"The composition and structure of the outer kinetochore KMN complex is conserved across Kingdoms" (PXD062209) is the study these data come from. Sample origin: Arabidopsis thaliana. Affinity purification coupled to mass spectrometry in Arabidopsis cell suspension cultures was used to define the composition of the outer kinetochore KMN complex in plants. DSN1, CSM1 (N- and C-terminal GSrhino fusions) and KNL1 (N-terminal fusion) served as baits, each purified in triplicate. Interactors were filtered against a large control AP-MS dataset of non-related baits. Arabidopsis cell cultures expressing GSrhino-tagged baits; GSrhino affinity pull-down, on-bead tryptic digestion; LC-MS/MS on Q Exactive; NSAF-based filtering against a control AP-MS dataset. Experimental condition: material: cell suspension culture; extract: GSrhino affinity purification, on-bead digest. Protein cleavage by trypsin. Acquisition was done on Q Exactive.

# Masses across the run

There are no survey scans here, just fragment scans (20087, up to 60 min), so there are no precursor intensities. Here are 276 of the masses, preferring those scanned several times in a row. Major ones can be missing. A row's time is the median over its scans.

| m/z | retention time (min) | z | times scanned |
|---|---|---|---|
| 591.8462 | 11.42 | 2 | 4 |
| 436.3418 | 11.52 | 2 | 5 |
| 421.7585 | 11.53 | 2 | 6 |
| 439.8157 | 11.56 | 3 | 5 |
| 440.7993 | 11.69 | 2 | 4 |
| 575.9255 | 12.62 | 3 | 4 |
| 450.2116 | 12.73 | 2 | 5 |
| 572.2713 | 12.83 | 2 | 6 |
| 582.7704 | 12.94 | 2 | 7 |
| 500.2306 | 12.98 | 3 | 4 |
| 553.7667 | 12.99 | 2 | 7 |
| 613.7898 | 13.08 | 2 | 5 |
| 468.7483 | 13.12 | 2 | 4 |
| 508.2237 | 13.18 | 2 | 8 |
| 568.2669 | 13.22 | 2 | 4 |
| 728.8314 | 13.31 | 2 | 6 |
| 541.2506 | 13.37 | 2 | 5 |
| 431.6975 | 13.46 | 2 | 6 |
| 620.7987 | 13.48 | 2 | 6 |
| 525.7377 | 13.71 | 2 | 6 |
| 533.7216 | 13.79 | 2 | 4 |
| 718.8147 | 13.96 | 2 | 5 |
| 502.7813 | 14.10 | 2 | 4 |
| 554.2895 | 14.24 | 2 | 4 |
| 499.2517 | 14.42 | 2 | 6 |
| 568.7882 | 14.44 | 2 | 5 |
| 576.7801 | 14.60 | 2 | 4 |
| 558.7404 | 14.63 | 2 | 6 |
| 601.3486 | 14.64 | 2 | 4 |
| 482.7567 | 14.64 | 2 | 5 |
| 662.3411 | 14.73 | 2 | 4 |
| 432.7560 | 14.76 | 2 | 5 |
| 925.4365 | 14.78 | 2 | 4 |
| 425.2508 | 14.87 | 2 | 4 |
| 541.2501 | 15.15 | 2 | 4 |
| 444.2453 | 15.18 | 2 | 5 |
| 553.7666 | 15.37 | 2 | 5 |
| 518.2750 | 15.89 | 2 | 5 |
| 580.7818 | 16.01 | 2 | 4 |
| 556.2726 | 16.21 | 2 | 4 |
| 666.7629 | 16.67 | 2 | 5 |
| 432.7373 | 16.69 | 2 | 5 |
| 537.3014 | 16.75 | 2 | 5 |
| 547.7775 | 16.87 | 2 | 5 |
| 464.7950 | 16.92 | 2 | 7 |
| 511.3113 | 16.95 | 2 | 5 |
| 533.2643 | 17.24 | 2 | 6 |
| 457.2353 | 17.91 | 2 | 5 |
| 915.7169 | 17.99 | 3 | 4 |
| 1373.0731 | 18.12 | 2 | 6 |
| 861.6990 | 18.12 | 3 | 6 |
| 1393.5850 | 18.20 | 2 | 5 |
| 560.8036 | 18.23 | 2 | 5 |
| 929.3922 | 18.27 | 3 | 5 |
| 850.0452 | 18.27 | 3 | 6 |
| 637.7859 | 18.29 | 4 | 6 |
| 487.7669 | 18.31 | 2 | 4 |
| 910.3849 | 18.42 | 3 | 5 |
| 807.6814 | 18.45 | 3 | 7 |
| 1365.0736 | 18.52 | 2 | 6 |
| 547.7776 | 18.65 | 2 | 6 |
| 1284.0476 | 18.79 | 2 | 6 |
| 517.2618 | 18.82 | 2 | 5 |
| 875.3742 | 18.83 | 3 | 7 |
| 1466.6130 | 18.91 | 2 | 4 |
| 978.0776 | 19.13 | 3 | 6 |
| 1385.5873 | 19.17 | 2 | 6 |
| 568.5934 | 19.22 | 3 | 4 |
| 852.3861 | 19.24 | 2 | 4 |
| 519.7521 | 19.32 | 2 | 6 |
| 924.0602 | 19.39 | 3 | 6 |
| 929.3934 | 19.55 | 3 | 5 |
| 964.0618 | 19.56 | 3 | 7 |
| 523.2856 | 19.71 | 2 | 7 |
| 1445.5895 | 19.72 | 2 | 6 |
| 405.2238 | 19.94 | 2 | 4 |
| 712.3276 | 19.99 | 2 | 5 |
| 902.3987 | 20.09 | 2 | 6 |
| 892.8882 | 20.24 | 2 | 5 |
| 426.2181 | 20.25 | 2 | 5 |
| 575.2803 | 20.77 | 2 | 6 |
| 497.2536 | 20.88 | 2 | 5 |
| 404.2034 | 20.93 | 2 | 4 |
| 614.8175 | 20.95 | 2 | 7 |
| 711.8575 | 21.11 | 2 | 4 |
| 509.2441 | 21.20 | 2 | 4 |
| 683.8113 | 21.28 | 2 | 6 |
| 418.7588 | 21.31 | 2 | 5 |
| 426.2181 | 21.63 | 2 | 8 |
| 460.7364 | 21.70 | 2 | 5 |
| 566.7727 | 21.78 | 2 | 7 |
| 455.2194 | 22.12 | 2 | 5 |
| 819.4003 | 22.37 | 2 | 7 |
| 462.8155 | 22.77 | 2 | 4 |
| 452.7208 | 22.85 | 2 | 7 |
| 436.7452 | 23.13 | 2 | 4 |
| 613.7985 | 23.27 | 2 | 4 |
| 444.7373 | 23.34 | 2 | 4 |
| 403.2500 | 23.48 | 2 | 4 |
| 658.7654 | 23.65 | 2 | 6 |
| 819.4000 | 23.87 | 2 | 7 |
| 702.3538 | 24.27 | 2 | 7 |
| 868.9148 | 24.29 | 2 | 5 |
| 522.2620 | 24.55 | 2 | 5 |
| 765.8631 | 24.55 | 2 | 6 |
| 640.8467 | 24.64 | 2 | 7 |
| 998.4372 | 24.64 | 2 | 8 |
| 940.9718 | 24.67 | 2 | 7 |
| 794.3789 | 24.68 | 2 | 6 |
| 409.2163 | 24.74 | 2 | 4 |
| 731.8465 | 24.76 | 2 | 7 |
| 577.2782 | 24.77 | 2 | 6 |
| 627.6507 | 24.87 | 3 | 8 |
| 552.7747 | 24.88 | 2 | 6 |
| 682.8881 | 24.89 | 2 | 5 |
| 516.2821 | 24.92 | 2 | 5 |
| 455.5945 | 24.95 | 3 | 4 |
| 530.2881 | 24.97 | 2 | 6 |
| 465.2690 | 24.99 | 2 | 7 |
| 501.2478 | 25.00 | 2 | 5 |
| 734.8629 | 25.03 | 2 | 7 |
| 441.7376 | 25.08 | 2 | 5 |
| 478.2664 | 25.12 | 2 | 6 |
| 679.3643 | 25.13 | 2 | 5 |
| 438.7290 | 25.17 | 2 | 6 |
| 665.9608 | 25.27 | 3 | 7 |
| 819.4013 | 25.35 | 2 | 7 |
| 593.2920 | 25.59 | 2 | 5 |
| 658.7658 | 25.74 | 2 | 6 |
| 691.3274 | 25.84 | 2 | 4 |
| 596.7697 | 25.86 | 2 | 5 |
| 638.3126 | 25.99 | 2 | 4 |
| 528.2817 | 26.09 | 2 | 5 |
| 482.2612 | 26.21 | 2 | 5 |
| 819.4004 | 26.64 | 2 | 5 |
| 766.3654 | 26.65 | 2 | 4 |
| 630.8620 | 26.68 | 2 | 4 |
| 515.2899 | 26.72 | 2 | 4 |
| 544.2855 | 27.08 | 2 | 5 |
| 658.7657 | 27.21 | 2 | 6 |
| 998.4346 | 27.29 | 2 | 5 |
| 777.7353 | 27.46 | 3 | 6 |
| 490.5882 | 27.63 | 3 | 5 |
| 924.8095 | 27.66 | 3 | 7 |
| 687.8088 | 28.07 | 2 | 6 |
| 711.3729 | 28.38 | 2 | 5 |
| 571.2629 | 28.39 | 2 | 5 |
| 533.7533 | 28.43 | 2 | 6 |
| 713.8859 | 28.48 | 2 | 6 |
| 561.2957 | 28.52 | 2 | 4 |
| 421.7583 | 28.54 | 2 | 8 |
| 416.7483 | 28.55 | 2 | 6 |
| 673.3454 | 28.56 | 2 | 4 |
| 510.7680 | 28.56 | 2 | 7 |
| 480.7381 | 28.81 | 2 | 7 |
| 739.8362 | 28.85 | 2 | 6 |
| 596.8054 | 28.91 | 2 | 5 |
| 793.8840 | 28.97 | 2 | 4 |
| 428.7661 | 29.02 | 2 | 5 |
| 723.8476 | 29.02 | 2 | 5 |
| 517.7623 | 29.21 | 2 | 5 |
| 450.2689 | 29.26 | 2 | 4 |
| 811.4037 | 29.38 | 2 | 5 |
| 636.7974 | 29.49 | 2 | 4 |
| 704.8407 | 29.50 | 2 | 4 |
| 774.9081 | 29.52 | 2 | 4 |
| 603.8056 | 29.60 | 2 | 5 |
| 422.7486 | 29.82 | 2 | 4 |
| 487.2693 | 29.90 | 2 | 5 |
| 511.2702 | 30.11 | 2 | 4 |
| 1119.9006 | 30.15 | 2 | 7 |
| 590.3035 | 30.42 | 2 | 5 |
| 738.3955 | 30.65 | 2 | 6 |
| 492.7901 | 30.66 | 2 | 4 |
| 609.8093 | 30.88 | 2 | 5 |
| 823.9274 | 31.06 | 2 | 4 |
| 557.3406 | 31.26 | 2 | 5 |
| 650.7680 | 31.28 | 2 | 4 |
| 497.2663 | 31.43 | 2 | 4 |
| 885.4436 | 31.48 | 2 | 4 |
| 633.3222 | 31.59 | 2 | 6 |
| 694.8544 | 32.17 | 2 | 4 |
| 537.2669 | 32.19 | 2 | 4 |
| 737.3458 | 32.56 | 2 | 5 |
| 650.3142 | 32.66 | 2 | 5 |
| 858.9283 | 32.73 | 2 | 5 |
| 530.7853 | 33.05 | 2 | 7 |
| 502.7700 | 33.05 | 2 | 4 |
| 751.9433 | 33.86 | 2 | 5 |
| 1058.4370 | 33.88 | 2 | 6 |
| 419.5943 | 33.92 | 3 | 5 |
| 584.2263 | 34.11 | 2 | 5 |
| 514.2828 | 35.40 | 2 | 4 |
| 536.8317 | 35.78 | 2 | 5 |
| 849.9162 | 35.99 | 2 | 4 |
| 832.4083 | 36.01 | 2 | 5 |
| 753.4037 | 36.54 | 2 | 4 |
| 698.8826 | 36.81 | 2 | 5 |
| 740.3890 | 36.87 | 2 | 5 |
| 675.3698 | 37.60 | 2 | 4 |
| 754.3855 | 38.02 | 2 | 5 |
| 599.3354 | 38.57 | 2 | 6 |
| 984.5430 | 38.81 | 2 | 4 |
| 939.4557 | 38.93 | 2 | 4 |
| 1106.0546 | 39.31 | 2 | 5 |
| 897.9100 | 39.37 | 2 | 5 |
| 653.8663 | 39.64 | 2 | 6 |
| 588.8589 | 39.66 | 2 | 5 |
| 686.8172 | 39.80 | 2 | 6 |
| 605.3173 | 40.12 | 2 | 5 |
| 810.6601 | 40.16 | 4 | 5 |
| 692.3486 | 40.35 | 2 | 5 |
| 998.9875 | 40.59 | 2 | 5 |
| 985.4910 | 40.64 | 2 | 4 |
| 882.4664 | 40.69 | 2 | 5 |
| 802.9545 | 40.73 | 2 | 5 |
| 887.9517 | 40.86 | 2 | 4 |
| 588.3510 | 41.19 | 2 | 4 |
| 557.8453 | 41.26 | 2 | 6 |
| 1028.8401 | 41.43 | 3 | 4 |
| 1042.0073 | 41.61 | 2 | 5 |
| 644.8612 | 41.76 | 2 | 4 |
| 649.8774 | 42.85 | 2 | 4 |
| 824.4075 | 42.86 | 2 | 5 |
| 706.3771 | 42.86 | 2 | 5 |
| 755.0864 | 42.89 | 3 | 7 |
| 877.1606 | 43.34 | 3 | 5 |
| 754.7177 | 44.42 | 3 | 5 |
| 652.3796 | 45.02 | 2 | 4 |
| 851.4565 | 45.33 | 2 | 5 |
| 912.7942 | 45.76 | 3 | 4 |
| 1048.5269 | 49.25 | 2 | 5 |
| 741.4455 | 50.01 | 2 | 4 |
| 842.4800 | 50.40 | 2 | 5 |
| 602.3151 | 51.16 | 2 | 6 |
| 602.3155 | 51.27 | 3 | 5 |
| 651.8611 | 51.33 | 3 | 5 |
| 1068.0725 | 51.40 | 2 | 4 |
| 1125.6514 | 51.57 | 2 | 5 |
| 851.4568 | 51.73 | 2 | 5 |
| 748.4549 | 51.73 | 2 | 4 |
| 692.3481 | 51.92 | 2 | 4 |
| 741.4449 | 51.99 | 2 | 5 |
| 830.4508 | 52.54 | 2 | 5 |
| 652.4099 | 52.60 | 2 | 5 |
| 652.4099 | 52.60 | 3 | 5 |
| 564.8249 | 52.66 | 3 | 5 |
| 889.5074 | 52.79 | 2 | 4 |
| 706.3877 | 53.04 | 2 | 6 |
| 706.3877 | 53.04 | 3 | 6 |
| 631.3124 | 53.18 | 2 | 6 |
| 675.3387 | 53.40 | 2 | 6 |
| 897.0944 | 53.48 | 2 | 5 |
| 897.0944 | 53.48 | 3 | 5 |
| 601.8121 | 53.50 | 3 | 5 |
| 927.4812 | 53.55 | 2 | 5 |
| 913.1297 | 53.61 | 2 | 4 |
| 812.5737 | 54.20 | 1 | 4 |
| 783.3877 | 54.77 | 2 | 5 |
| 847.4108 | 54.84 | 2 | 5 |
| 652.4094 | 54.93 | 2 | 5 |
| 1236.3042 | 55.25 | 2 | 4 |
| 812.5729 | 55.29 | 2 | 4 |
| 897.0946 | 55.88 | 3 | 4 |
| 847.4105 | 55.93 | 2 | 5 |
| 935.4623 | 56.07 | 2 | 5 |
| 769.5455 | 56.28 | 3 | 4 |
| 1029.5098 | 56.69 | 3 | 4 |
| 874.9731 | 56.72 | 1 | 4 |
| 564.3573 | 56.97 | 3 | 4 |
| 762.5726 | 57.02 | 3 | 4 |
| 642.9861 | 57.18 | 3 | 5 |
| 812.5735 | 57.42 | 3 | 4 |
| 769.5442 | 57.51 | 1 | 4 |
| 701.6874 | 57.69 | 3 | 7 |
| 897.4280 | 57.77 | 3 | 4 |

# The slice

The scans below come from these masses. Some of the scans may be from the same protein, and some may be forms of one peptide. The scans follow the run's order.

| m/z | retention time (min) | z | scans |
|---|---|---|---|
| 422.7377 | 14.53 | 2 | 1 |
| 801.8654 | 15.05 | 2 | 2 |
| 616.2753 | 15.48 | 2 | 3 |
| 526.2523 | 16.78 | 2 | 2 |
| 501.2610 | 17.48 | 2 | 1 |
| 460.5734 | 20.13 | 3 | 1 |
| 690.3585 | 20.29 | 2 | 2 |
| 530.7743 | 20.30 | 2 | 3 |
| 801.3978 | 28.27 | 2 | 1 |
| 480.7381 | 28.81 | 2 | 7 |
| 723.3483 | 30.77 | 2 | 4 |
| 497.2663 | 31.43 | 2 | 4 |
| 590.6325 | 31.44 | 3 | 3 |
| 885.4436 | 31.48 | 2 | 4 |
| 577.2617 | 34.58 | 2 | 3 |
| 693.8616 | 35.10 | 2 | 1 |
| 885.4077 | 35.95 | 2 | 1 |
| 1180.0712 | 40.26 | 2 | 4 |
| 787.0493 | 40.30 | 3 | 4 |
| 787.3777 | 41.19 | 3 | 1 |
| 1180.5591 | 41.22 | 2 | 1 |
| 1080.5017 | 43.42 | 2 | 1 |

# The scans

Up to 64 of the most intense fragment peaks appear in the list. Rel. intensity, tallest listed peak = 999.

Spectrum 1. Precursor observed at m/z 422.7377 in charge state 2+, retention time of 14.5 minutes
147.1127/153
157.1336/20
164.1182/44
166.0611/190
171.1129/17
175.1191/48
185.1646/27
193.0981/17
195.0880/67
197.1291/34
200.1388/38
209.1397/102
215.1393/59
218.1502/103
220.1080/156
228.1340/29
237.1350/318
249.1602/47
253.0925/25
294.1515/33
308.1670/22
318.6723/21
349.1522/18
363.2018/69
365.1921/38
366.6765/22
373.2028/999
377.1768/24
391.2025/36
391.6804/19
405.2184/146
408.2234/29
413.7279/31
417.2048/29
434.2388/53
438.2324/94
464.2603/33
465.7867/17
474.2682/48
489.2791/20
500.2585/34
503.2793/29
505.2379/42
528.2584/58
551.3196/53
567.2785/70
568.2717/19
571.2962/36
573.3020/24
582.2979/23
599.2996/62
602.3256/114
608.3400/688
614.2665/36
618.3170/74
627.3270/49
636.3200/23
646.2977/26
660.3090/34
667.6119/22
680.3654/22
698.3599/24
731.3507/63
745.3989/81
First choice: VHGLGYAK (confidence 99%)
Source protein: hypothetical protein (At3g52220, A0A384L4L6)
Marked peaks: 147.1127 y(1); 171.1129 internal GL; 195.0880 internal HG; 200.1388 y(2)-H2O; 209.1397 a(2); 218.1502 y(2); 228.1340 internal GLG; 237.1350 b(2); 294.1515 b(3); 363.2018 y(3)-H2O; 365.1921 internal HGLG; 373.2028 y(7)++; 413.7279 p-H2O++; 438.2324 y(4); 464.2603 b(5); 551.3196 y(5); 608.3400 y(6); 627.3270 b(6); 698.3599 b(7); 745.3989 y(7)

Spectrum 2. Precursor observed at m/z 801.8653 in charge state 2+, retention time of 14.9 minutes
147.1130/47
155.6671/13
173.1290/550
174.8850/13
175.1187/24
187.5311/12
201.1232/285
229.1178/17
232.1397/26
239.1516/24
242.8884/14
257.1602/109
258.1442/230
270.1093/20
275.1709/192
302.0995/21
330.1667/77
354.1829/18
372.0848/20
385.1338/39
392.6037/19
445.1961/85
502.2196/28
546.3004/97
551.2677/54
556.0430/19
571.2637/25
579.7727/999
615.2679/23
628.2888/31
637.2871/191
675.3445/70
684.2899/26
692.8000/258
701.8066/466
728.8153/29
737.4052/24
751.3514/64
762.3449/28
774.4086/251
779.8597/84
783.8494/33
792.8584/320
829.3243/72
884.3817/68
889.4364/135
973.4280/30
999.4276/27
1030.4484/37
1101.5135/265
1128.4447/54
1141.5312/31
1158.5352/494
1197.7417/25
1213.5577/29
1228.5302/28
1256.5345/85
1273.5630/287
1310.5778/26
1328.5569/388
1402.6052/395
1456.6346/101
First choice: TVEDGPDDVERDQK (confidence 99%)
Source protein: hypothetical protein (At3g52220, A0A384L4L6)
Marked peaks: 147.1130 y(1); 173.1290 a(2); 201.1232 b(2); 229.1178 internal VE; 257.1602 y(2)-H2O; 258.1442 y(2)-NH3; 270.1093 internal DGP; 275.1709 y(2); 302.0995 internal EDG; 330.1667 b(3); 385.1338 internal DGPD; 445.1961 b(4); 502.2196 b(5); 546.3004 y(4); 551.2677 y(9)++; 571.2637 y(10)-NH3++; 579.7727 y(10)++; 628.2888 y(11)-H2O++; 637.2871 y(11)++; 675.3445 y(5); 692.8000 y(12)-H2O++; 701.8066 y(12)++; 728.8153 b(13)++; 751.3514 y(13)++; 774.4086 y(6); 792.8584 p-H2O++; 829.3243 b(8); 889.4364 y(7); 1101.5135 y(9); 1141.5312 y(10)-NH3; 1158.5352 y(10); 1256.5345 y(11)-NH3; 1273.5630 y(11); 1328.5569 b(12); 1402.6052 y(12); 1456.6346 b(13)

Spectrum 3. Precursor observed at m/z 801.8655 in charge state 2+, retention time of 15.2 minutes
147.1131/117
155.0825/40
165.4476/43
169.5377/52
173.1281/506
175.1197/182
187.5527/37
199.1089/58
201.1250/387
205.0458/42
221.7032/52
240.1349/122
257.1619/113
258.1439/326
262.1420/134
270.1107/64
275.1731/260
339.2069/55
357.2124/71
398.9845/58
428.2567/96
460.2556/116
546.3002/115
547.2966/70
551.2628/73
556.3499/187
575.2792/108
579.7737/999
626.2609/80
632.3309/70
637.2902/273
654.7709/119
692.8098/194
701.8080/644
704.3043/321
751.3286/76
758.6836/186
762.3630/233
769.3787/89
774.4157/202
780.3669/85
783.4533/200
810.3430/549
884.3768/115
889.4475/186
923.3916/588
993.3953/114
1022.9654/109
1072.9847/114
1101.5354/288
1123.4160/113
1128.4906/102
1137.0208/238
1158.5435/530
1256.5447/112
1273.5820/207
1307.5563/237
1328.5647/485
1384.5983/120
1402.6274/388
The same precursor as scan 2 and at about the same time. The peaks in common include that scan's y(9), y(9)++, y(10), y(10)++, y(11), y(11)++, y(12) and y(12)++.
First choice: TVEDGPDDVERDQK (confidence 99%)
Source protein: hypothetical protein (At3g52220, A0A384L4L6)
Marked peaks: 147.1131 y(1); 155.0825 internal GP; 173.1281 a(2); 201.1250 b(2); 257.1619 y(2)-H2O; 258.1439 y(2)-NH3; 270.1107 internal DGP; 275.1731 y(2); 546.3002 y(4); 551.2628 y(9)++; 579.7737 y(10)++; 637.2902 y(11)++; 692.8098 y(12)-H2O++; 701.8080 y(12)++; 751.3286 y(13)++; 774.4157 y(6); 889.4475 y(7); 1101.5354 y(9); 1158.5435 y(10); 1256.5447 y(11)-NH3; 1273.5820 y(11); 1328.5647 b(12); 1384.5983 y(12)-H2O; 1402.6274 y(12)

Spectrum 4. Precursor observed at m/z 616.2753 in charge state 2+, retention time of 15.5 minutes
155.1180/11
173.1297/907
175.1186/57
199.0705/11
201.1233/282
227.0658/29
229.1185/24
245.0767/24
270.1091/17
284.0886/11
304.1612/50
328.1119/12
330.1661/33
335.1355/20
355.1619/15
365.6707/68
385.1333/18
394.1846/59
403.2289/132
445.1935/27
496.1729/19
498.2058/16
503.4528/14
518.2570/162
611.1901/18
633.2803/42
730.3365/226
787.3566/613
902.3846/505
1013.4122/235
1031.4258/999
Against scan 2, the neutral mass is about 371.18 Da lighter. Recurring here: that scan's b(2), b(3) and b(4). Shifted by that mass: that scan's y(4) to 175.1186 (y(1) here), y(5) to 304.1612 (y(2) here), y(6) to 403.2289 (y(3) here), y(7) to 518.2570 (y(4) here), y(9) to 730.3365 (y(6) here).
First choice: TVEDGPDDVER (confidence 99%)
Source protein: hypothetical protein (At3g52220, A0A384L4L6)
Marked peaks: 173.1297 a(2); 175.1186 y(1); 201.1233 b(2); 227.0658 internal ED-H2O; 229.1185 internal VE; 245.0767 internal ED; 270.1091 internal DGP; 304.1612 y(2); 328.1119 internal PDD; 330.1661 b(3); 365.6707 y(6)++; 385.1333 internal DGPD; 394.1846 y(7)++; 403.2289 y(3); 445.1935 b(4); 518.2570 y(4); 633.2803 y(5); 730.3365 y(6); 787.3566 y(7); 902.3846 y(8); 1013.4122 y(9)-H2O; 1031.4258 y(9)

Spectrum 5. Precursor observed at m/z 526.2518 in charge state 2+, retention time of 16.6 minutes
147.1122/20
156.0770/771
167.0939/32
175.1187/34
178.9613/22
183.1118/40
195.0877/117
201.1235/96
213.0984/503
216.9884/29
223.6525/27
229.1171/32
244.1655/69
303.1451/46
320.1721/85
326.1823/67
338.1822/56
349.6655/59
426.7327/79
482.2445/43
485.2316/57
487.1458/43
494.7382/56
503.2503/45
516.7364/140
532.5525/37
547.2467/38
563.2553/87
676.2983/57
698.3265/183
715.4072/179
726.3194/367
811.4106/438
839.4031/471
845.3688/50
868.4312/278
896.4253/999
First choice: YRENYLGH (confidence 99%)
Source protein: hypothetical protein (At3g52220, A0A384L4L6)
Marked peaks: 156.0770 y(1); 195.0877 y(2)-H2O; 213.0984 y(2); 303.1451 b(2)-NH3; 320.1721 b(2); 326.1823 y(3); 563.2553 b(4); 698.3265 a(5); 726.3194 b(5); 811.4106 a(6); 839.4031 b(6); 868.4312 a(7); 896.4253 b(7)

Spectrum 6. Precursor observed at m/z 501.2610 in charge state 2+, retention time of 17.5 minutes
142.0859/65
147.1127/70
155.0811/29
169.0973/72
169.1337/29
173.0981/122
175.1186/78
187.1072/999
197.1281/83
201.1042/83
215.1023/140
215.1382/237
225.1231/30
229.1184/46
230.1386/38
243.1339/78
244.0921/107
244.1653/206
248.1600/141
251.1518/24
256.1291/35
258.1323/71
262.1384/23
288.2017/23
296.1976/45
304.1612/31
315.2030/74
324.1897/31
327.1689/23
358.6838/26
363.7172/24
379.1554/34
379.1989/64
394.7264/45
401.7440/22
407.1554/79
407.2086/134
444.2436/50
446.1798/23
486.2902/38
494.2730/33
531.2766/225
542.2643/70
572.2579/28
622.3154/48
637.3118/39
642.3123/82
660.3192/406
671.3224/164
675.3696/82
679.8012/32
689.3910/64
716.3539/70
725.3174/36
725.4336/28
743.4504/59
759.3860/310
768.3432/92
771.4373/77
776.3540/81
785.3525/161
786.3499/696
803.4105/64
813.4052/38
First choice: ELVESEAPK (confidence 99%)
Source protein: DEAD-box ATP-dependent RNA helicase 1 (RH1, Q7FGZ2)
Marked peaks: 147.1127 y(1); 215.1382 a(2); 225.1231 b(2)-H2O; 243.1339 b(2); 244.1653 y(2); 315.2030 y(3); 324.1897 b(3)-H2O; 444.2436 y(4); 531.2766 y(5); 642.3123 y(6)-H2O; 660.3192 y(6); 759.3860 y(7)

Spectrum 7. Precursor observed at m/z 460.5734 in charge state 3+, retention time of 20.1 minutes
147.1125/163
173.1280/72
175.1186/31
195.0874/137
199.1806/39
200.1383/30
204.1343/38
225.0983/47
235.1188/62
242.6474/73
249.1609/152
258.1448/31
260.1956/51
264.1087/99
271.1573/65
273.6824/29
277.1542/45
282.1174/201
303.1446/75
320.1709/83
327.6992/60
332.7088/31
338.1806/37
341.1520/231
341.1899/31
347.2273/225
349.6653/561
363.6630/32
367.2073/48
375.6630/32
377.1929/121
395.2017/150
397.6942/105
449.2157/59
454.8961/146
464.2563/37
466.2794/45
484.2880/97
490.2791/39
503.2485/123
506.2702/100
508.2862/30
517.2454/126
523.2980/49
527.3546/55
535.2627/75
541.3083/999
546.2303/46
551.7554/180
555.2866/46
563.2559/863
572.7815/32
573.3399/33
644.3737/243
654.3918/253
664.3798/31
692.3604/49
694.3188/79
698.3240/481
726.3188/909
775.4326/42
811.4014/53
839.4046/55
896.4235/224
Compared with scan 5, the neutral mass is about 328.21 Da heavier. Shared peaks include scan 5's b(2), b(4), b(5), b(6) and b(7). Shifted by that mass: scan 5's y(1) to 484.2880 (y(4) here), y(2) to 541.3083 (y(5) here), y(3) to 654.3918 (y(6) here).
First choice: YRENYLGHSIK (confidence 99%)
Source protein: hypothetical protein (At3g52220, A0A384L4L6)
Marked peaks: 147.1125 y(1); 195.0874 internal GH; 225.0983 internal HS; 242.6474 y(4)++; 249.1609 internal YL-CO; 260.1956 y(2); 264.1087 internal GHS-H2O; 271.1573 y(5)++; 277.1542 internal YL; 282.1174 internal GHS; 303.1446 b(2)-NH3; 320.1709 b(2); 327.6992 y(6)++; 338.1806 internal HSI; 347.2273 y(3); 363.6630 b(5)++; 395.2017 internal LGHS; 449.2157 b(3); 454.8961 p-NH3+++; 466.2794 y(4)-H2O; 484.2880 y(4); 517.2454 b(8)++; 523.2980 y(5)-H2O; 535.2627 a(4); 541.3083 y(5); 546.2303 b(4)-NH3; 551.7554 b(9)-H2O++; 563.2559 b(4); 654.3918 y(6); 698.3240 a(5); 726.3188 b(5); 839.4046 b(6); 896.4235 b(7)

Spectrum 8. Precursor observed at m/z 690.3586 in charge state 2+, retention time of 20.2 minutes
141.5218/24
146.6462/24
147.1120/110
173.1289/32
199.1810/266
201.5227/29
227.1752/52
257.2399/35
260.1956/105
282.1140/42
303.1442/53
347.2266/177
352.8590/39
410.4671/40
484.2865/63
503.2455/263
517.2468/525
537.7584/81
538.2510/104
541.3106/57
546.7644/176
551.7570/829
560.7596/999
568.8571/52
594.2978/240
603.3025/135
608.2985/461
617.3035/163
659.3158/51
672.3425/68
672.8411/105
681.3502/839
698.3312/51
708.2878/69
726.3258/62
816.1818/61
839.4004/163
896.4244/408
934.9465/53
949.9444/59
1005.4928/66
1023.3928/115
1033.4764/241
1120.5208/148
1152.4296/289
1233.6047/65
Same neutral mass as scan 7, at another charge and at about the same time. Recurring here: scan 7's b(6), b(7), b(8)++, y(1), y(2), y(3), y(4) and y(5).
First choice: YRENYLGHSIK (confidence 99%)
Source protein: hypothetical protein (At3g52220, A0A384L4L6)
Marked peaks: 147.1120 y(1); 260.1956 y(2); 303.1442 b(2)-NH3; 347.2266 y(3); 484.2865 y(4); 517.2468 b(8)++; 541.3106 y(5); 551.7570 b(9)-H2O++; 560.7596 b(9)++; 608.2985 b(10)-H2O++; 617.3035 b(10)++; 681.3502 p-H2O++; 726.3258 b(5); 839.4004 b(6); 896.4244 b(7); 1005.4928 a(8); 1033.4764 b(8); 1120.5208 b(9); 1233.6047 b(10)

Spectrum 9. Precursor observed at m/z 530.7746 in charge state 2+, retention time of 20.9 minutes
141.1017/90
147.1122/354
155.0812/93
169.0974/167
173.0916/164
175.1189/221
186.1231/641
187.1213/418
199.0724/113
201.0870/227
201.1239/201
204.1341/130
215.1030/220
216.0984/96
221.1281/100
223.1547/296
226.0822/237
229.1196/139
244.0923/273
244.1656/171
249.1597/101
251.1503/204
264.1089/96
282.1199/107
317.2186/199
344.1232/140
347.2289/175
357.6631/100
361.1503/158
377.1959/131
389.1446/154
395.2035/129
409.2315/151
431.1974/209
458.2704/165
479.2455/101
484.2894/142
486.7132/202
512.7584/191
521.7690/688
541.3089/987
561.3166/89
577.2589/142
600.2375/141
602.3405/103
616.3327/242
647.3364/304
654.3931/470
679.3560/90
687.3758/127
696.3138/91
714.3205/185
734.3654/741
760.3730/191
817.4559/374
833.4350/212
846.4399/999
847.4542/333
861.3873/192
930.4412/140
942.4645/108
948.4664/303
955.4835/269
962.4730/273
Relative to scan 7, the neutral mass is about 319.16 Da lighter. The peaks in common include scan 7's y(1), y(3), y(4), y(5) and y(6). Moved by the same mass, divided by the ion's charge: that scan's b(4) to 244.0923 (b(2) here), b(7) to 577.2589 (b(5) here), b(8)++ to 357.6631 (b(6)++ here).
First choice: ENYLGHSIK (confidence 99%)
Source protein: hypothetical protein (At3g52220, A0A384L4L6)
Marked peaks: 147.1122 y(1); 216.0984 a(2); 226.0822 b(2)-H2O; 244.0923 b(2); 264.1089 internal GHS-H2O; 282.1199 internal GHS; 347.2289 y(3); 357.6631 b(6)++; 389.1446 b(3)-H2O; 395.2035 internal LGHS; 409.2315 y(7)++; 484.2894 y(4); 521.7690 p-H2O++; 541.3089 y(5); 577.2589 b(5); 654.3931 y(6); 696.3138 b(6)-H2O; 714.3205 b(6); 817.4559 y(7)

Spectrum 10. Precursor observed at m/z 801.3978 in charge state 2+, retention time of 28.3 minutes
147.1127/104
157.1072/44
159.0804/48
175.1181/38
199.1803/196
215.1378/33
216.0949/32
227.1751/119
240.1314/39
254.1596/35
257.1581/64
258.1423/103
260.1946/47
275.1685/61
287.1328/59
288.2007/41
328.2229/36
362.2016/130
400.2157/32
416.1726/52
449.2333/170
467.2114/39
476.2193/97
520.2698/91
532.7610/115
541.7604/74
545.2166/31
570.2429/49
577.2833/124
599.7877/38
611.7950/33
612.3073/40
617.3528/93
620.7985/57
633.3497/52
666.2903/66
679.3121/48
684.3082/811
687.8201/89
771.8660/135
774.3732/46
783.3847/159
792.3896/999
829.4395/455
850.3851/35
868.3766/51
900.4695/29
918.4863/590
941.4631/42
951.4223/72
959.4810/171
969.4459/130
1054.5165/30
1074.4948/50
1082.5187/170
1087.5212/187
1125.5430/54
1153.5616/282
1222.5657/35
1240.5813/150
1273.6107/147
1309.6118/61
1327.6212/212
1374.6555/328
First choice: RPWEDPSTLASSQK (confidence 99%)
Source protein: hypothetical protein (At3g52220, A0A384L4L6)
Marked peaks: 147.1127 y(1); 215.1378 internal TL; 216.0949 internal SQ; 254.1596 b(2); 257.1581 y(2)-H2O; 258.1423 y(2)-NH3; 275.1685 y(2); 362.2016 y(3); 449.2333 y(4); 476.2193 b(8)-H2O++; 520.2698 y(5); 532.7610 b(9)-H2O++; 541.7604 b(9)++; 577.2833 b(10)++; 611.7950 b(11)-H2O++; 620.7985 b(11)++; 633.3497 y(6); 666.2903 b(5)-H2O; 684.3082 b(5); 792.3896 p-H2O++; 850.3851 b(7)-H2O; 900.4695 y(9)-H2O; 918.4863 y(9); 951.4223 b(8)-H2O; 969.4459 b(8); 1082.5187 b(9); 1153.5616 b(10); 1222.5657 b(11)-H2O; 1240.5813 b(11); 1309.6118 b(12)-H2O; 1327.6212 b(12)

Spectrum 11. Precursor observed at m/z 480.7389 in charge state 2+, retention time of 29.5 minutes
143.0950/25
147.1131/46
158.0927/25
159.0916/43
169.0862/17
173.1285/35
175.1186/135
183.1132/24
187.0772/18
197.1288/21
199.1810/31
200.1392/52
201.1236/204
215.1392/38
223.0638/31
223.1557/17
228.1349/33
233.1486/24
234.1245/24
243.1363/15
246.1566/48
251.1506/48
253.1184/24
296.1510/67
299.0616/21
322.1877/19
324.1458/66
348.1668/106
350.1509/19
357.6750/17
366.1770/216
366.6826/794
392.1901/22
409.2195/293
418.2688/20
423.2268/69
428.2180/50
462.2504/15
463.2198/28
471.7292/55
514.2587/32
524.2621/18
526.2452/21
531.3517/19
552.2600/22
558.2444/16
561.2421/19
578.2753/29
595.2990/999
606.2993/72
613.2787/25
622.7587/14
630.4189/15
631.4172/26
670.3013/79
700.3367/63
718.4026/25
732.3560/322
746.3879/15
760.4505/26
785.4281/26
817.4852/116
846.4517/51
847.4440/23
First choice: DLHWYAR (confidence 99%)
Source protein: hypothetical protein (At3g52220, A0A384L4L6)
Marked peaks: 158.0927 y(1)-NH3; 159.0916 imm W; 175.1186 y(1); 201.1236 a(2); 223.1557 internal LH-CO; 246.1566 y(2); 251.1506 internal LH; 296.1510 internal HW-CO; 324.1458 internal HW; 348.1668 b(3)-H2O; 350.1509 internal WY; 366.1770 b(3); 366.6826 y(5)++; 392.1901 y(3)-NH3; 409.2195 y(3); 423.2268 y(6)++; 471.7292 p-H2O++; 524.2621 a(4); 552.2600 b(4); 558.2444 internal HWYA; 578.2753 y(4)-NH3; 595.2990 y(4); 732.3560 y(5)

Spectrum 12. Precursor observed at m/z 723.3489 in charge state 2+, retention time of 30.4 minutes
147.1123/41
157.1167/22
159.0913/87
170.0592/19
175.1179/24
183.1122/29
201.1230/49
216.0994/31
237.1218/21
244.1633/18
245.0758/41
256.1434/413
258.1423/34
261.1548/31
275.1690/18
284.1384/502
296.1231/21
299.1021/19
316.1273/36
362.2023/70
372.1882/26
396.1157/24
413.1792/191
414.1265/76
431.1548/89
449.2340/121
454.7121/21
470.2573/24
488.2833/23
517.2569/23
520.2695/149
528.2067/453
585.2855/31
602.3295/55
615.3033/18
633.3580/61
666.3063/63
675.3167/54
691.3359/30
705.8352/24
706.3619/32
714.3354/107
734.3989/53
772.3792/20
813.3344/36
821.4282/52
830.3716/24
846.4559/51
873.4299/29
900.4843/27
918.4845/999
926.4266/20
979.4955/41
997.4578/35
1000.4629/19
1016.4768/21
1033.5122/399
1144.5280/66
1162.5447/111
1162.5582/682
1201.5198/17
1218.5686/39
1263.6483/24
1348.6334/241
Against scan 10, this peptide measures about 156.10 Da lighter. Shared peaks include that scan's y(1), y(2), y(3), y(4), y(5), y(6) and y(9). Moved by the same mass: that scan's b(5) to 528.2067 (b(4) here), b(8) to 813.3344 (b(7) here), b(9) to 926.4266 (b(8) here), b(10) to 997.4578 (b(9) here).
First choice: PWEDPSTLASSQK (confidence 99%)
Source protein: hypothetical protein (At3g52220, A0A384L4L6)
Marked peaks: 147.1123 y(1); 159.0913 imm W; 245.0758 internal ED; 256.1434 a(2); 258.1423 y(2)-NH3; 275.1690 y(2); 284.1384 b(2); 316.1273 internal WE; 362.2023 y(3); 413.1792 b(3); 431.1548 internal WED; 449.2340 y(4); 470.2573 internal PSTLA; 517.2569 y(10)++; 520.2695 y(5); 528.2067 b(4); 633.3580 y(6); 666.3063 y(12)-NH3++; 714.3354 p-H2O++; 734.3989 y(7); 813.3344 b(7); 821.4282 y(8); 900.4843 y(9)-H2O; 918.4845 y(9); 926.4266 b(8); 997.4578 b(9); 1016.4768 y(10)-NH3; 1033.5122 y(10); 1162.5582 y(11); 1348.6334 y(12)

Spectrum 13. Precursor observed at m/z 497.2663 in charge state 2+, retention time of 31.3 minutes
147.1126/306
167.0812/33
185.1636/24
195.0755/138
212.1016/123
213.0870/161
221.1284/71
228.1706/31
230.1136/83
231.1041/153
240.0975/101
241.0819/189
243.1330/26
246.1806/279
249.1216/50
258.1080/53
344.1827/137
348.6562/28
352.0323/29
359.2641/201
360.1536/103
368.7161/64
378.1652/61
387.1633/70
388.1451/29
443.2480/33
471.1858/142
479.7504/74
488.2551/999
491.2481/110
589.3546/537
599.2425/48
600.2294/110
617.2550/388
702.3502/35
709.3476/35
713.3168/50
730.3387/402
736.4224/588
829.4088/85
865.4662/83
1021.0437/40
First choice: QEFTELVK (confidence 99%)
Source protein: hypothetical protein (At3g52220, A0A384L4L6)
Marked peaks: 147.1126 y(1); 221.1284 internal FT-CO; 228.1706 y(2)-H2O; 230.1136 a(2); 240.0975 b(2)-H2O; 241.0819 b(2)-NH3; 243.1330 internal EL; 246.1806 y(2); 249.1216 internal FT; 258.1080 b(2); 344.1827 internal TEL; 359.2641 y(3); 360.1536 internal EFT-H2O; 368.7161 y(6)++; 378.1652 internal EFT; 387.1633 b(3)-H2O; 388.1451 b(3)-NH3; 443.2480 internal TELV; 488.2551 p-H2O++; 491.2481 internal FTEL; 589.3546 y(5); 617.2550 b(5)-H2O; 730.3387 b(6)-H2O; 736.4224 y(6); 829.4088 b(7)-H2O; 865.4662 y(7)

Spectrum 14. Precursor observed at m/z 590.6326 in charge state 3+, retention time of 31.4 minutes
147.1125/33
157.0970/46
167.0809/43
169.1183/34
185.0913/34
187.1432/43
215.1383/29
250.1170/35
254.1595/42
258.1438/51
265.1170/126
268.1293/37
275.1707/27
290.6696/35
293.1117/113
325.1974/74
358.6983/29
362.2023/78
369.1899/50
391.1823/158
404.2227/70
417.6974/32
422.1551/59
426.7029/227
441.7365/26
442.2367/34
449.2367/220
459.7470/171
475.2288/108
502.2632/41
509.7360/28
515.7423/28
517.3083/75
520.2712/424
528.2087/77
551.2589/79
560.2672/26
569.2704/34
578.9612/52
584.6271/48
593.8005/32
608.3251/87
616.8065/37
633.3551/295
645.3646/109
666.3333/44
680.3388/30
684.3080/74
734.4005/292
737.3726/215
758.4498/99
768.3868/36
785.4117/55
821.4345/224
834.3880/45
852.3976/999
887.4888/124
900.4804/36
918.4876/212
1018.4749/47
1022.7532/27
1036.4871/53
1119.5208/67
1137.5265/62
Compared with scan 10, this peptide measures about 168.09 Da heavier. Shared peaks include that scan's y(1), y(2), y(3), y(4), y(5), y(6) and y(9). Moved by the same mass: scan 10's b(5) to 852.3976 (b(7) here), b(8) to 1137.5265 (b(10) here).
First choice: APRPWEDPSTLASSQK (confidence 99%)
Source protein: hypothetical protein (At3g52220, A0A384L4L6)
Marked peaks: 147.1125 y(1); 157.0970 internal PS-CO; 167.0809 internal PS-H2O; 185.0913 internal PS; 187.1432 internal TL-CO; 215.1383 internal TL; 254.1595 internal PR; 258.1438 y(2)-NH3; 275.1707 y(2); 325.1974 b(3); 358.6983 y(7)-H2O++; 362.2023 y(3); 369.1899 b(6)++; 417.6974 b(7)-H2O++; 426.7029 b(7)++; 449.2367 y(4); 459.7470 y(9)++; 475.2288 b(8)++; 502.2632 y(5)-H2O; 509.7360 b(9)-H2O++; 520.2712 y(5); 528.2087 internal PWED; 560.2672 b(10)-H2O++; 569.2704 b(10)++; 584.6271 p-H2O+++; 608.3251 b(5); 616.8065 b(11)-H2O++; 633.3551 y(6); 666.3333 internal PRPWE; 734.4005 y(7); 737.3726 b(6); 821.4345 y(8); 834.3880 b(7)-H2O; 852.3976 b(7); 900.4804 y(9)-H2O; 918.4876 y(9); 1018.4749 b(9)-H2O; 1036.4871 b(9); 1119.5208 b(10)-H2O; 1137.5265 b(10)
Likely interfering peptide: YEELQITAGR [z=2] - 293.1117 b(2); 404.2227 y(4); 422.1551 b(3); 517.3083 y(5); 645.3646 y(6); 758.4498 y(7); 887.4888 y(8)

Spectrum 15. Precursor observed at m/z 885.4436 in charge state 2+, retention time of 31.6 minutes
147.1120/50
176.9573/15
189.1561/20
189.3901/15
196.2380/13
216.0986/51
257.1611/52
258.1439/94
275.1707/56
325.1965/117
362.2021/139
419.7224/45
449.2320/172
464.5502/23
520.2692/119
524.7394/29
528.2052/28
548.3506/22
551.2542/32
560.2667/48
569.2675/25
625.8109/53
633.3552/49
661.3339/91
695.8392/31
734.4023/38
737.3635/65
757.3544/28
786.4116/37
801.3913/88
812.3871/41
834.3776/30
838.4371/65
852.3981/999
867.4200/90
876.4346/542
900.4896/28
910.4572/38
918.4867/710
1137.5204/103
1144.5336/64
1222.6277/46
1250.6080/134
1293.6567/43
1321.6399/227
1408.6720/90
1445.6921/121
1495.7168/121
Same neutral mass as scan 14, in a different charge state and at about the same time. The peaks in common include that scan's y(1), y(2), y(3), y(4), y(5), y(6), y(7) and y(9).
First choice: APRPWEDPSTLASSQK (confidence 99%)
Source protein: hypothetical protein (At3g52220, A0A384L4L6)
Marked peaks: 147.1120 y(1); 216.0986 internal SQ; 257.1611 y(2)-H2O; 258.1439 y(2)-NH3; 275.1707 y(2); 325.1965 b(3); 362.2021 y(3); 449.2320 y(4); 520.2692 y(5); 528.2052 internal PWED; 560.2667 b(10)-H2O++; 569.2675 b(10)++; 625.8109 b(11)++; 633.3552 y(6); 661.3339 b(12)++; 695.8392 b(13)-H2O++; 734.4023 y(7); 737.3635 b(6); 801.3913 y(14)++; 812.3871 b(15)++; 834.3776 b(7)-H2O; 852.3981 b(7); 876.4346 p-H2O++; 918.4867 y(9); 1137.5204 b(10); 1144.5336 y(11)-H2O; 1250.6080 b(11); 1293.6567 a(12); 1321.6399 b(12); 1408.6720 b(13); 1445.6921 y(13); 1495.7168 b(14)

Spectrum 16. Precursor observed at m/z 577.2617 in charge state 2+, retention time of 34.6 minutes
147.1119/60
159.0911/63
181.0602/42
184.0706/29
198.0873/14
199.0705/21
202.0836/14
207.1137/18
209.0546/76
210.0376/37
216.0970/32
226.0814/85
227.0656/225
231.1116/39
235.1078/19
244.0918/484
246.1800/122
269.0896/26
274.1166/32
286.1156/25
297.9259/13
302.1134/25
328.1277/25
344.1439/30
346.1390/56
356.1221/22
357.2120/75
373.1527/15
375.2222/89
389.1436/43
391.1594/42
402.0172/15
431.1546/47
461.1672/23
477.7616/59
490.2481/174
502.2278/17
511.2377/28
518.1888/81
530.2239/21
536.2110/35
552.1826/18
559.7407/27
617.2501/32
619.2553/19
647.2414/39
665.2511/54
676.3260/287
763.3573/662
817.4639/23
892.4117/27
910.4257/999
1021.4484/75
First choice: DQFSWDEVK (confidence 99%)
Source protein: hypothetical protein (At3g52220, A0A384L4L6)
Marked peaks: 147.1119 y(1); 159.0911 imm W; 207.1137 internal FS-CO; 216.0970 a(2); 226.0814 b(2)-H2O; 227.0656 b(2)-NH3; 235.1078 internal FS; 244.0918 b(2); 246.1800 y(2); 274.1166 internal SW; 302.1134 internal WD; 344.1439 internal DEV; 357.2120 y(3)-H2O; 373.1527 b(3)-H2O; 375.2222 y(3); 389.1436 internal SWD; 391.1594 b(3); 431.1546 internal WDE; 461.1672 b(4)-NH3; 490.2481 y(4); 511.2377 y(8)-NH3++; 518.1888 internal SWDE; 530.2239 internal WDEV; 536.2110 internal FSWD; 647.2414 b(5)-NH3; 676.3260 y(5); 763.3573 y(6); 892.4117 y(7)-H2O; 910.4257 y(7); 1021.4484 y(8)-NH3

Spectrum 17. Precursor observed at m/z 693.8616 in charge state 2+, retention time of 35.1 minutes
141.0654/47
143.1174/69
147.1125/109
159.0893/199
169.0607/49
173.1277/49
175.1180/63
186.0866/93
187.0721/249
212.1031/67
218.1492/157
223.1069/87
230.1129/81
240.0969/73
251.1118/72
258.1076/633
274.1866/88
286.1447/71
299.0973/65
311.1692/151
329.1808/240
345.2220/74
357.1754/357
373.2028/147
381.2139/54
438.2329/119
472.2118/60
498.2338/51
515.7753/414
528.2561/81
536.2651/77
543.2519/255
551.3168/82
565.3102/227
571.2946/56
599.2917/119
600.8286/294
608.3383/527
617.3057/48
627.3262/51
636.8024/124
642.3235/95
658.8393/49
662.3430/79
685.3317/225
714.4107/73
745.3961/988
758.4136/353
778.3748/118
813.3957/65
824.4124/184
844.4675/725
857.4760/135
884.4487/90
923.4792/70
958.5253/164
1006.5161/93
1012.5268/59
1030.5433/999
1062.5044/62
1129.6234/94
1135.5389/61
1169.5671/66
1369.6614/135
Relative to scan 1, the neutral mass is about 542.25 Da heavier. The peaks in common include that scan's y(1), y(2), y(4), y(5), y(6), y(7) and y(7)++. Moved by the same mass: that scan's b(5) to 1006.5161 (b(10) here), b(6) to 1169.5671 (b(11) here).
First choice: ADAVWVHGLGYAK (confidence 99%)
Source protein: hypothetical protein (At3g52220, A0A384L4L6)
Marked peaks: 147.1125 y(1); 159.0893 imm W; 169.0607 b(2)-H2O; 187.0721 b(2); 218.1492 y(2); 230.1129 a(3); 240.0969 b(3)-H2O; 258.1076 b(3); 329.1808 a(4); 357.1754 b(4); 373.2028 y(7)++; 381.2139 y(3); 438.2329 y(4); 515.7753 y(9)++; 543.2519 b(5); 551.3168 y(5); 565.3102 y(10)++; 600.8286 y(11)++; 608.3383 y(6); 642.3235 b(6); 745.3961 y(7); 844.4675 y(8); 1006.5161 b(10); 1030.5433 y(9); 1169.5671 b(11)

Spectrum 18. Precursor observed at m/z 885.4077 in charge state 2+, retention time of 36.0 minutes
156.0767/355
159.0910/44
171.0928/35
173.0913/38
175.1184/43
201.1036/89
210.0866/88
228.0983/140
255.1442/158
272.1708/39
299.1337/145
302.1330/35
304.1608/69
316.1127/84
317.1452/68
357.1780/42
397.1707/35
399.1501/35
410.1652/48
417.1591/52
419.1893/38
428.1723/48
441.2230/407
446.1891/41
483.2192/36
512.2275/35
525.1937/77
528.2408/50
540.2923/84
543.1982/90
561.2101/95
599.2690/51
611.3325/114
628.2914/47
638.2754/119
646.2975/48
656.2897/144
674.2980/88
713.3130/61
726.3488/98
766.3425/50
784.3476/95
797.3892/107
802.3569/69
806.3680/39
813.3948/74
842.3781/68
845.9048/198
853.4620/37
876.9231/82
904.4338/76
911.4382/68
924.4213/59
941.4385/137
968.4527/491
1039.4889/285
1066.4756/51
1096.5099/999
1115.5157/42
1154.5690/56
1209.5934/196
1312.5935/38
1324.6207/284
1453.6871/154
First choice: GSTAEDLGAGNADAVWVH (confidence 99%)
Source protein: hypothetical protein (At3g52220, A0A384L4L6)
Marked peaks: 156.0767 y(1); 159.0910 imm W; 173.0913 internal TA; 228.0983 b(3)-H2O; 255.1442 y(2); 299.1337 b(4)-H2O; 302.1330 internal TAE; 316.1127 internal AED; 317.1452 b(4); 357.1780 internal DLGA; 417.1591 internal TAED; 428.1723 b(5)-H2O; 441.2230 y(3); 446.1891 b(5); 540.2923 y(4); 543.1982 b(6)-H2O; 561.2101 b(6); 611.3325 y(5); 656.2897 b(7)-H2O; 674.2980 b(7); 713.3130 b(8)-H2O; 726.3488 y(6); 784.3476 b(9)-H2O; 797.3892 y(7); 802.3569 b(9); 813.3948 y(16)++; 911.4382 y(8); 968.4527 y(9); 1039.4889 y(10); 1096.5099 y(11); 1209.5934 y(12); 1324.6207 y(13); 1453.6871 y(14)

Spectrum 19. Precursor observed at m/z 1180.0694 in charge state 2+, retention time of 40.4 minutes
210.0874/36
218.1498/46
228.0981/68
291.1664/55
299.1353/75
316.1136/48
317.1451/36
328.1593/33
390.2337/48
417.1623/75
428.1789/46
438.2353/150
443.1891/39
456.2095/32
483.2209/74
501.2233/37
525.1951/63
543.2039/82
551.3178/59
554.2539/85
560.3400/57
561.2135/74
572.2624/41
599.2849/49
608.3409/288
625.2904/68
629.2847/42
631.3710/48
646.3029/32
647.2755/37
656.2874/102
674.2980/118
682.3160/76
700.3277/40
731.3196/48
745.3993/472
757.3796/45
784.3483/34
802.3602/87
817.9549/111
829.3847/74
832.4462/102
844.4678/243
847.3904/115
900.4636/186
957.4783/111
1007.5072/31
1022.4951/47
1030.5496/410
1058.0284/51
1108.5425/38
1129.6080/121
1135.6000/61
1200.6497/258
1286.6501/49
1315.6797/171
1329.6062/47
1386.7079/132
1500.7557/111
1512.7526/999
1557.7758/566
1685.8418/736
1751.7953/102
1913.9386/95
Against scan 18, the neutral mass is about 589.32 Da heavier. Shared peaks include scan 18's b(4), b(6), b(7) and b(9). Moved by the same mass: that scan's y(1) to 745.3993 (y(7) here), y(2) to 844.4678 (y(8) here), y(3) to 1030.5496 (y(9) here), y(4) to 1129.6080 (y(10) here), y(5) to 1200.6497 (y(11) here).
First choice: GSTAEDLGAGNADAVWVHGLGYAK (confidence 99%)
Source protein: hypothetical protein (At3g52220, A0A384L4L6)
Marked peaks: 218.1498 y(2); 228.0981 b(3)-H2O; 299.1353 b(4)-H2O; 316.1136 internal AED; 317.1451 b(4); 417.1623 internal TAED; 428.1789 b(5)-H2O; 438.2353 y(4); 543.2039 b(6)-H2O; 551.3178 y(5); 561.2135 b(6); 608.3409 y(6); 646.3029 a(7); 656.2874 b(7)-H2O; 674.2980 b(7); 731.3196 b(8); 745.3993 y(7); 784.3483 b(9)-H2O; 802.3602 b(9); 844.4678 y(8); 957.4783 y(19)++; 1030.5496 y(9); 1129.6080 y(10); 1200.6497 y(11); 1315.6797 y(12); 1386.7079 y(13); 1500.7557 y(14); 1557.7758 y(15); 1685.8418 y(17); 1751.7953 b(18); 1913.9386 y(19)
Likely interfering peptide: SIDGGAAAGFPESPEAAAEAGLVSGK [z=2] - 291.1664 y(3); 390.2337 y(4); 560.3400 y(6); 572.2624 b(7); 700.3277 b(9); 847.3904 b(10); 1286.6501 y(14); 1512.7526 y(16)

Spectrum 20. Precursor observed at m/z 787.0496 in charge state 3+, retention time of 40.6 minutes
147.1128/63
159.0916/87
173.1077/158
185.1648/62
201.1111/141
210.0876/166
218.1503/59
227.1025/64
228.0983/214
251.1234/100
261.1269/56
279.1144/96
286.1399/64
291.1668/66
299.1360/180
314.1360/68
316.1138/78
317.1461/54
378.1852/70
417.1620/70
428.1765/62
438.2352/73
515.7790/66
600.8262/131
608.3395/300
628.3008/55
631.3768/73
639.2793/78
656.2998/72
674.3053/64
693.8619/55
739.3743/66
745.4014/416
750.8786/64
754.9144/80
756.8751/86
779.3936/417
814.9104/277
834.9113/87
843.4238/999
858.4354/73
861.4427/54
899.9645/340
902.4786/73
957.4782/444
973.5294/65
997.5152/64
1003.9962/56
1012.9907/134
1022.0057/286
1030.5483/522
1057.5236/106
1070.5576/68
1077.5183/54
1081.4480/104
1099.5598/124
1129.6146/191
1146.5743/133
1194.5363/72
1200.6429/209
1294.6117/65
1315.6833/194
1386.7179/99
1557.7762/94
Same neutral mass as scan 19, at another charge and at about the same time. Recurring here: scan 19's y(7), y(9), y(10), y(11), y(12), y(13), y(15) and y(19)++.
First choice: GSTAEDLGAGNADAVWVHGLGYAK (confidence 99%)
Source protein: hypothetical protein (At3g52220, A0A384L4L6)
Marked peaks: 147.1128 y(1); 159.0916 imm W; 218.1503 y(2); 228.0983 b(3)-H2O; 286.1399 internal DLG; 299.1360 b(4)-H2O; 316.1138 internal AED; 317.1461 b(4); 417.1620 internal TAED; 428.1765 b(5)-H2O; 438.2352 y(4); 515.7790 y(9)++; 600.8262 y(11)++; 608.3395 y(6); 674.3053 b(7); 693.8619 y(13)++; 745.4014 y(7); 750.8786 y(14)++; 779.3936 y(15)++; 814.9104 y(16)++; 834.9113 y(17)-NH3++; 843.4238 y(17)++; 899.9645 y(18)++; 957.4782 y(19)++; 1012.9907 y(20)-H2O++; 1022.0057 y(20)++; 1030.5483 y(9); 1057.5236 y(21)++; 1129.6146 y(10); 1200.6429 y(11); 1315.6833 y(12); 1386.7179 y(13); 1557.7762 y(15)

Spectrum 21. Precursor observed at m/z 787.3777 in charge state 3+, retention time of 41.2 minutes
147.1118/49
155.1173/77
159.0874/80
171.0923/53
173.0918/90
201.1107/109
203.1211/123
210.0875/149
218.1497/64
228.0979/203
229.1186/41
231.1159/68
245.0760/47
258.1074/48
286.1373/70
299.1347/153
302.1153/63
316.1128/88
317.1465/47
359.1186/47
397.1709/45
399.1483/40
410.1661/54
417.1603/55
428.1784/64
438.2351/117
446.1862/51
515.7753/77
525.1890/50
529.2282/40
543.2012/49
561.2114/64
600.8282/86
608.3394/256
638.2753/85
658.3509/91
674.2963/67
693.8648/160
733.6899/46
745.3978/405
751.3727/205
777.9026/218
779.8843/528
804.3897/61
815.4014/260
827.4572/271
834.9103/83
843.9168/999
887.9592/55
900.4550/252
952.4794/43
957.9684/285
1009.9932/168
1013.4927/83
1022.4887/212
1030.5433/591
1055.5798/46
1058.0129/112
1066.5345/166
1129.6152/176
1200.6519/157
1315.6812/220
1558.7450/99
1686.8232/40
Compared with scan 20, the neutral mass is about 0.98 Da heavier. Recurring here: that scan's y(7), y(9), y(9)++, y(10), y(11), y(11)++, y(12) and y(13)++. Shifted by that mass, divided by the ion's charge: scan 20's y(14)++ to 751.3727, y(15) to 1558.7450, y(15)++ to 779.8843, y(16)++ to 815.4014, y(17)++ to 843.9168.
First choice: GSTAEDLGAGN[Deamidated]ADAVWVHGLGYAK (confidence 98%)
Source protein: hypothetical protein (At3g52220, A0A384L4L6)
Marked peaks: 147.1118 y(1); 173.0918 internal TA; 218.1497 y(2); 228.0979 b(3)-H2O; 229.1186 internal DL; 245.0760 internal ED; 258.1074 internal ADA; 286.1373 internal DLG; 299.1347 b(4)-H2O; 316.1128 internal AED; 317.1465 b(4); 359.1186 internal GN[Deamidated]AD; 417.1603 internal TAED; 428.1784 b(5)-H2O; 438.2351 y(4); 446.1862 b(5); 515.7753 y(9)++; 543.2012 b(6)-H2O; 561.2114 b(6); 600.8282 y(11)++; 608.3394 y(6); 674.2963 b(7); 693.8648 y(13)++; 745.3978 y(7); 751.3727 y(14)++; 779.8843 y(15)++; 815.4014 y(16)++; 834.9103 y(17)-H2O++; 843.9168 y(17)++; 900.4550 y(18)++; 957.9684 y(19)++; 1013.4927 y(20)-H2O++; 1022.4887 y(20)++; 1030.5433 y(9); 1058.0129 y(21)++; 1129.6152 y(10); 1200.6519 y(11); 1315.6812 y(12); 1558.7450 y(15); 1686.8232 y(17)

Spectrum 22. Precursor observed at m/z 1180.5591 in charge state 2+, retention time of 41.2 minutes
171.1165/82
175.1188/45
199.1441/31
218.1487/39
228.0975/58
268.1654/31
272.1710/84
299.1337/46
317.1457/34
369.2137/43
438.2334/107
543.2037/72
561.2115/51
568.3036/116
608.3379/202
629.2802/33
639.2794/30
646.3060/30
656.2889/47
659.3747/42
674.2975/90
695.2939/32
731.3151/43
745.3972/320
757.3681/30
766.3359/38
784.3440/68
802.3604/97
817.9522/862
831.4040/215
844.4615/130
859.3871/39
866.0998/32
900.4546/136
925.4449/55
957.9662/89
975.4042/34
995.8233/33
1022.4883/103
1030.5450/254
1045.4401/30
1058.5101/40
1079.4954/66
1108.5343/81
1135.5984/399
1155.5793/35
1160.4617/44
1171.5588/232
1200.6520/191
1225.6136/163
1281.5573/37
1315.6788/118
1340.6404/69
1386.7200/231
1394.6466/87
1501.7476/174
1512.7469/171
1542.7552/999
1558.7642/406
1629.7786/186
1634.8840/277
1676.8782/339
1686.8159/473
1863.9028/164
Same neutral mass as scan 21, at another charge and at about the same time. Recurring here: scan 21's y(9), y(11), y(12), y(15), y(17), y(18)++, y(19)++ and y(20)++.
First choice: GSTAEDLGAGN[Deamidated]ADAVWVHGLGYAK (confidence 99%)
Source protein: hypothetical protein (At3g52220, A0A384L4L6)
Marked peaks: 218.1487 y(2); 228.0975 b(3)-H2O; 299.1337 b(4)-H2O; 317.1457 b(4); 438.2334 y(4); 543.2037 b(6)-H2O; 561.2115 b(6); 608.3379 y(6); 646.3060 a(7); 656.2889 b(7)-H2O; 674.2975 b(7); 731.3151 b(8); 745.3972 y(7); 784.3440 b(9)-H2O; 802.3604 b(9); 844.4615 y(8); 859.3871 b(10); 900.4546 y(18)++; 957.9662 y(19)++; 1022.4883 y(20)++; 1030.5450 y(9); 1045.4401 b(12); 1108.5343 y(22)++; 1160.4617 b(13); 1171.5588 p-H2O++; 1200.6520 y(11); 1315.6788 y(12); 1386.7200 y(13); 1501.7476 y(14); 1558.7642 y(15); 1629.7786 y(16); 1686.8159 y(17)

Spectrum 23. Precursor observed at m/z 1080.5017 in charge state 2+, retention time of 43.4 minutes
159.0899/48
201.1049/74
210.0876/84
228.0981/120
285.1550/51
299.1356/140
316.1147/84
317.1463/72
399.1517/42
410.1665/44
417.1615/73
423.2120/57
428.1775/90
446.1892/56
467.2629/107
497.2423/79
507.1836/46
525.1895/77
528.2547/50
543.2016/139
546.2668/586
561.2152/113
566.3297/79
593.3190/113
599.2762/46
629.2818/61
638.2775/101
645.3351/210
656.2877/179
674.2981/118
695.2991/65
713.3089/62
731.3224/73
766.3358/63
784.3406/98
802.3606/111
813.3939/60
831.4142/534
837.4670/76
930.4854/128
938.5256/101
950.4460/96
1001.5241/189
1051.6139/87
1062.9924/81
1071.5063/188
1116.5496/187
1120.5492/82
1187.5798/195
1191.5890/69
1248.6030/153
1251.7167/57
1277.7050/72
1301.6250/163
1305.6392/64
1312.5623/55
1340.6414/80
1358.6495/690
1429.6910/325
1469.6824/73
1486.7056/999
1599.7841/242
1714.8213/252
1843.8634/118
Against scan 19, the neutral mass is about 199.14 Da lighter. Recurring here: scan 19's b(4), b(6), b(7), b(8) and b(9). Moved by the same mass: scan 19's y(7) to 546.2668 (y(5) here), y(8) to 645.3351 (y(6) here), y(9) to 831.4142 (y(7) here), y(10) to 930.4854 (y(8) here), y(11) to 1001.5241 (y(9) here).
First choice: GSTAEDLGAGNADAVWVHGLGY (confidence 99%)
Source protein: hypothetical protein (At3g52220, A0A384L4L6)
Marked peaks: 159.0899 imm W; 228.0981 b(3)-H2O; 299.1356 b(4)-H2O; 316.1147 internal AED; 317.1463 b(4); 417.1615 internal TAED; 423.2120 internal WVH; 428.1775 b(5)-H2O; 446.1892 b(5); 543.2016 b(6)-H2O; 546.2668 y(5); 561.2152 b(6); 645.3351 y(6); 656.2877 b(7)-H2O; 674.2981 b(7); 713.3089 b(8)-H2O; 731.3224 b(8); 784.3406 b(9)-H2O; 802.3606 b(9); 831.4142 y(7); 930.4854 y(8); 1001.5241 y(9); 1071.5063 p-H2O++; 1116.5496 y(10); 1187.5798 y(11); 1301.6250 y(12); 1312.5623 b(15)-NH3; 1340.6414 y(13)-H2O; 1358.6495 y(13); 1429.6910 y(14); 1469.6824 y(15)-NH3; 1486.7056 y(15); 1599.7841 y(16); 1714.8213 y(17); 1843.8634 y(18)

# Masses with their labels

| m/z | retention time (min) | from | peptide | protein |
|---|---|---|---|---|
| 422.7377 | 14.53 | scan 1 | VHGLGYAK | hypothetical protein (A0A384L4L6) |
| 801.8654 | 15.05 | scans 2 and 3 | TVEDGPDDVERDQK | hypothetical protein (A0A384L4L6) |
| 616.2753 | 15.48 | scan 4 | TVEDGPDDVER | hypothetical protein (A0A384L4L6) |
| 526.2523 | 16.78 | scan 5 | YRENYLGH | hypothetical protein (A0A384L4L6) |
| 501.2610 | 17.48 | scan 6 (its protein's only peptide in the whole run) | ELVESEAPK | RH1 (rests on one peptide) |
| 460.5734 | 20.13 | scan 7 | YRENYLGHSIK | hypothetical protein (A0A384L4L6) |
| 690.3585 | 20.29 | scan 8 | YRENYLGHSIK | hypothetical protein (A0A384L4L6) |
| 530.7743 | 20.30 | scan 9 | ENYLGHSIK | hypothetical protein (A0A384L4L6) |
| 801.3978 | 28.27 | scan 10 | RPWEDPSTLASSQK | hypothetical protein (A0A384L4L6) |
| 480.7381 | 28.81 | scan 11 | DLHWYAR | hypothetical protein (A0A384L4L6) |
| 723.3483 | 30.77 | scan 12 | PWEDPSTLASSQK | hypothetical protein (A0A384L4L6) |
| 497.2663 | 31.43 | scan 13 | QEFTELVK | hypothetical protein (A0A384L4L6) |
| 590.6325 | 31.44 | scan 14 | APRPWEDPSTLASSQK | hypothetical protein (A0A384L4L6) |
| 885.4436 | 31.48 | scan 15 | APRPWEDPSTLASSQK | hypothetical protein (A0A384L4L6) |
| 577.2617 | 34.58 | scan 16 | DQFSWDEVK | hypothetical protein (A0A384L4L6) |
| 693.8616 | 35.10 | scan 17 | ADAVWVHGLGYAK | hypothetical protein (A0A384L4L6) |
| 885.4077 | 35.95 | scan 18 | GSTAEDLGAGNADAVWVH | hypothetical protein (A0A384L4L6) |
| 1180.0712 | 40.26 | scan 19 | GSTAEDLGAGNADAVWVHGLGYAK | hypothetical protein (A0A384L4L6) |
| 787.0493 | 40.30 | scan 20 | GSTAEDLGAGNADAVWVHGLGYAK | hypothetical protein (A0A384L4L6) |
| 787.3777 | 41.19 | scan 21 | GSTAEDLGAGN[Deamidated]ADAVWVHGLGYAK | hypothetical protein (A0A384L4L6) |
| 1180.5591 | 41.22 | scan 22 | GSTAEDLGAGN[Deamidated]ADAVWVHGLGYAK | hypothetical protein (A0A384L4L6) |
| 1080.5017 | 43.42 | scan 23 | GSTAEDLGAGNADAVWVHGLGY | hypothetical protein (A0A384L4L6) |

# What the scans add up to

- Scans 1, 2, 3, 4, 5, 7, 8, 9, 10, 11, 12, 13, 14, 15, 16, 17, 18, 19, 20, 21, 22 and 23: 16 peptides of hypothetical protein (At3g52220, A0A384L4L6). These scans cover residues 14-22, 26-36, 47-53, 102-109, 111-150 and 167-180 of its 237 residues.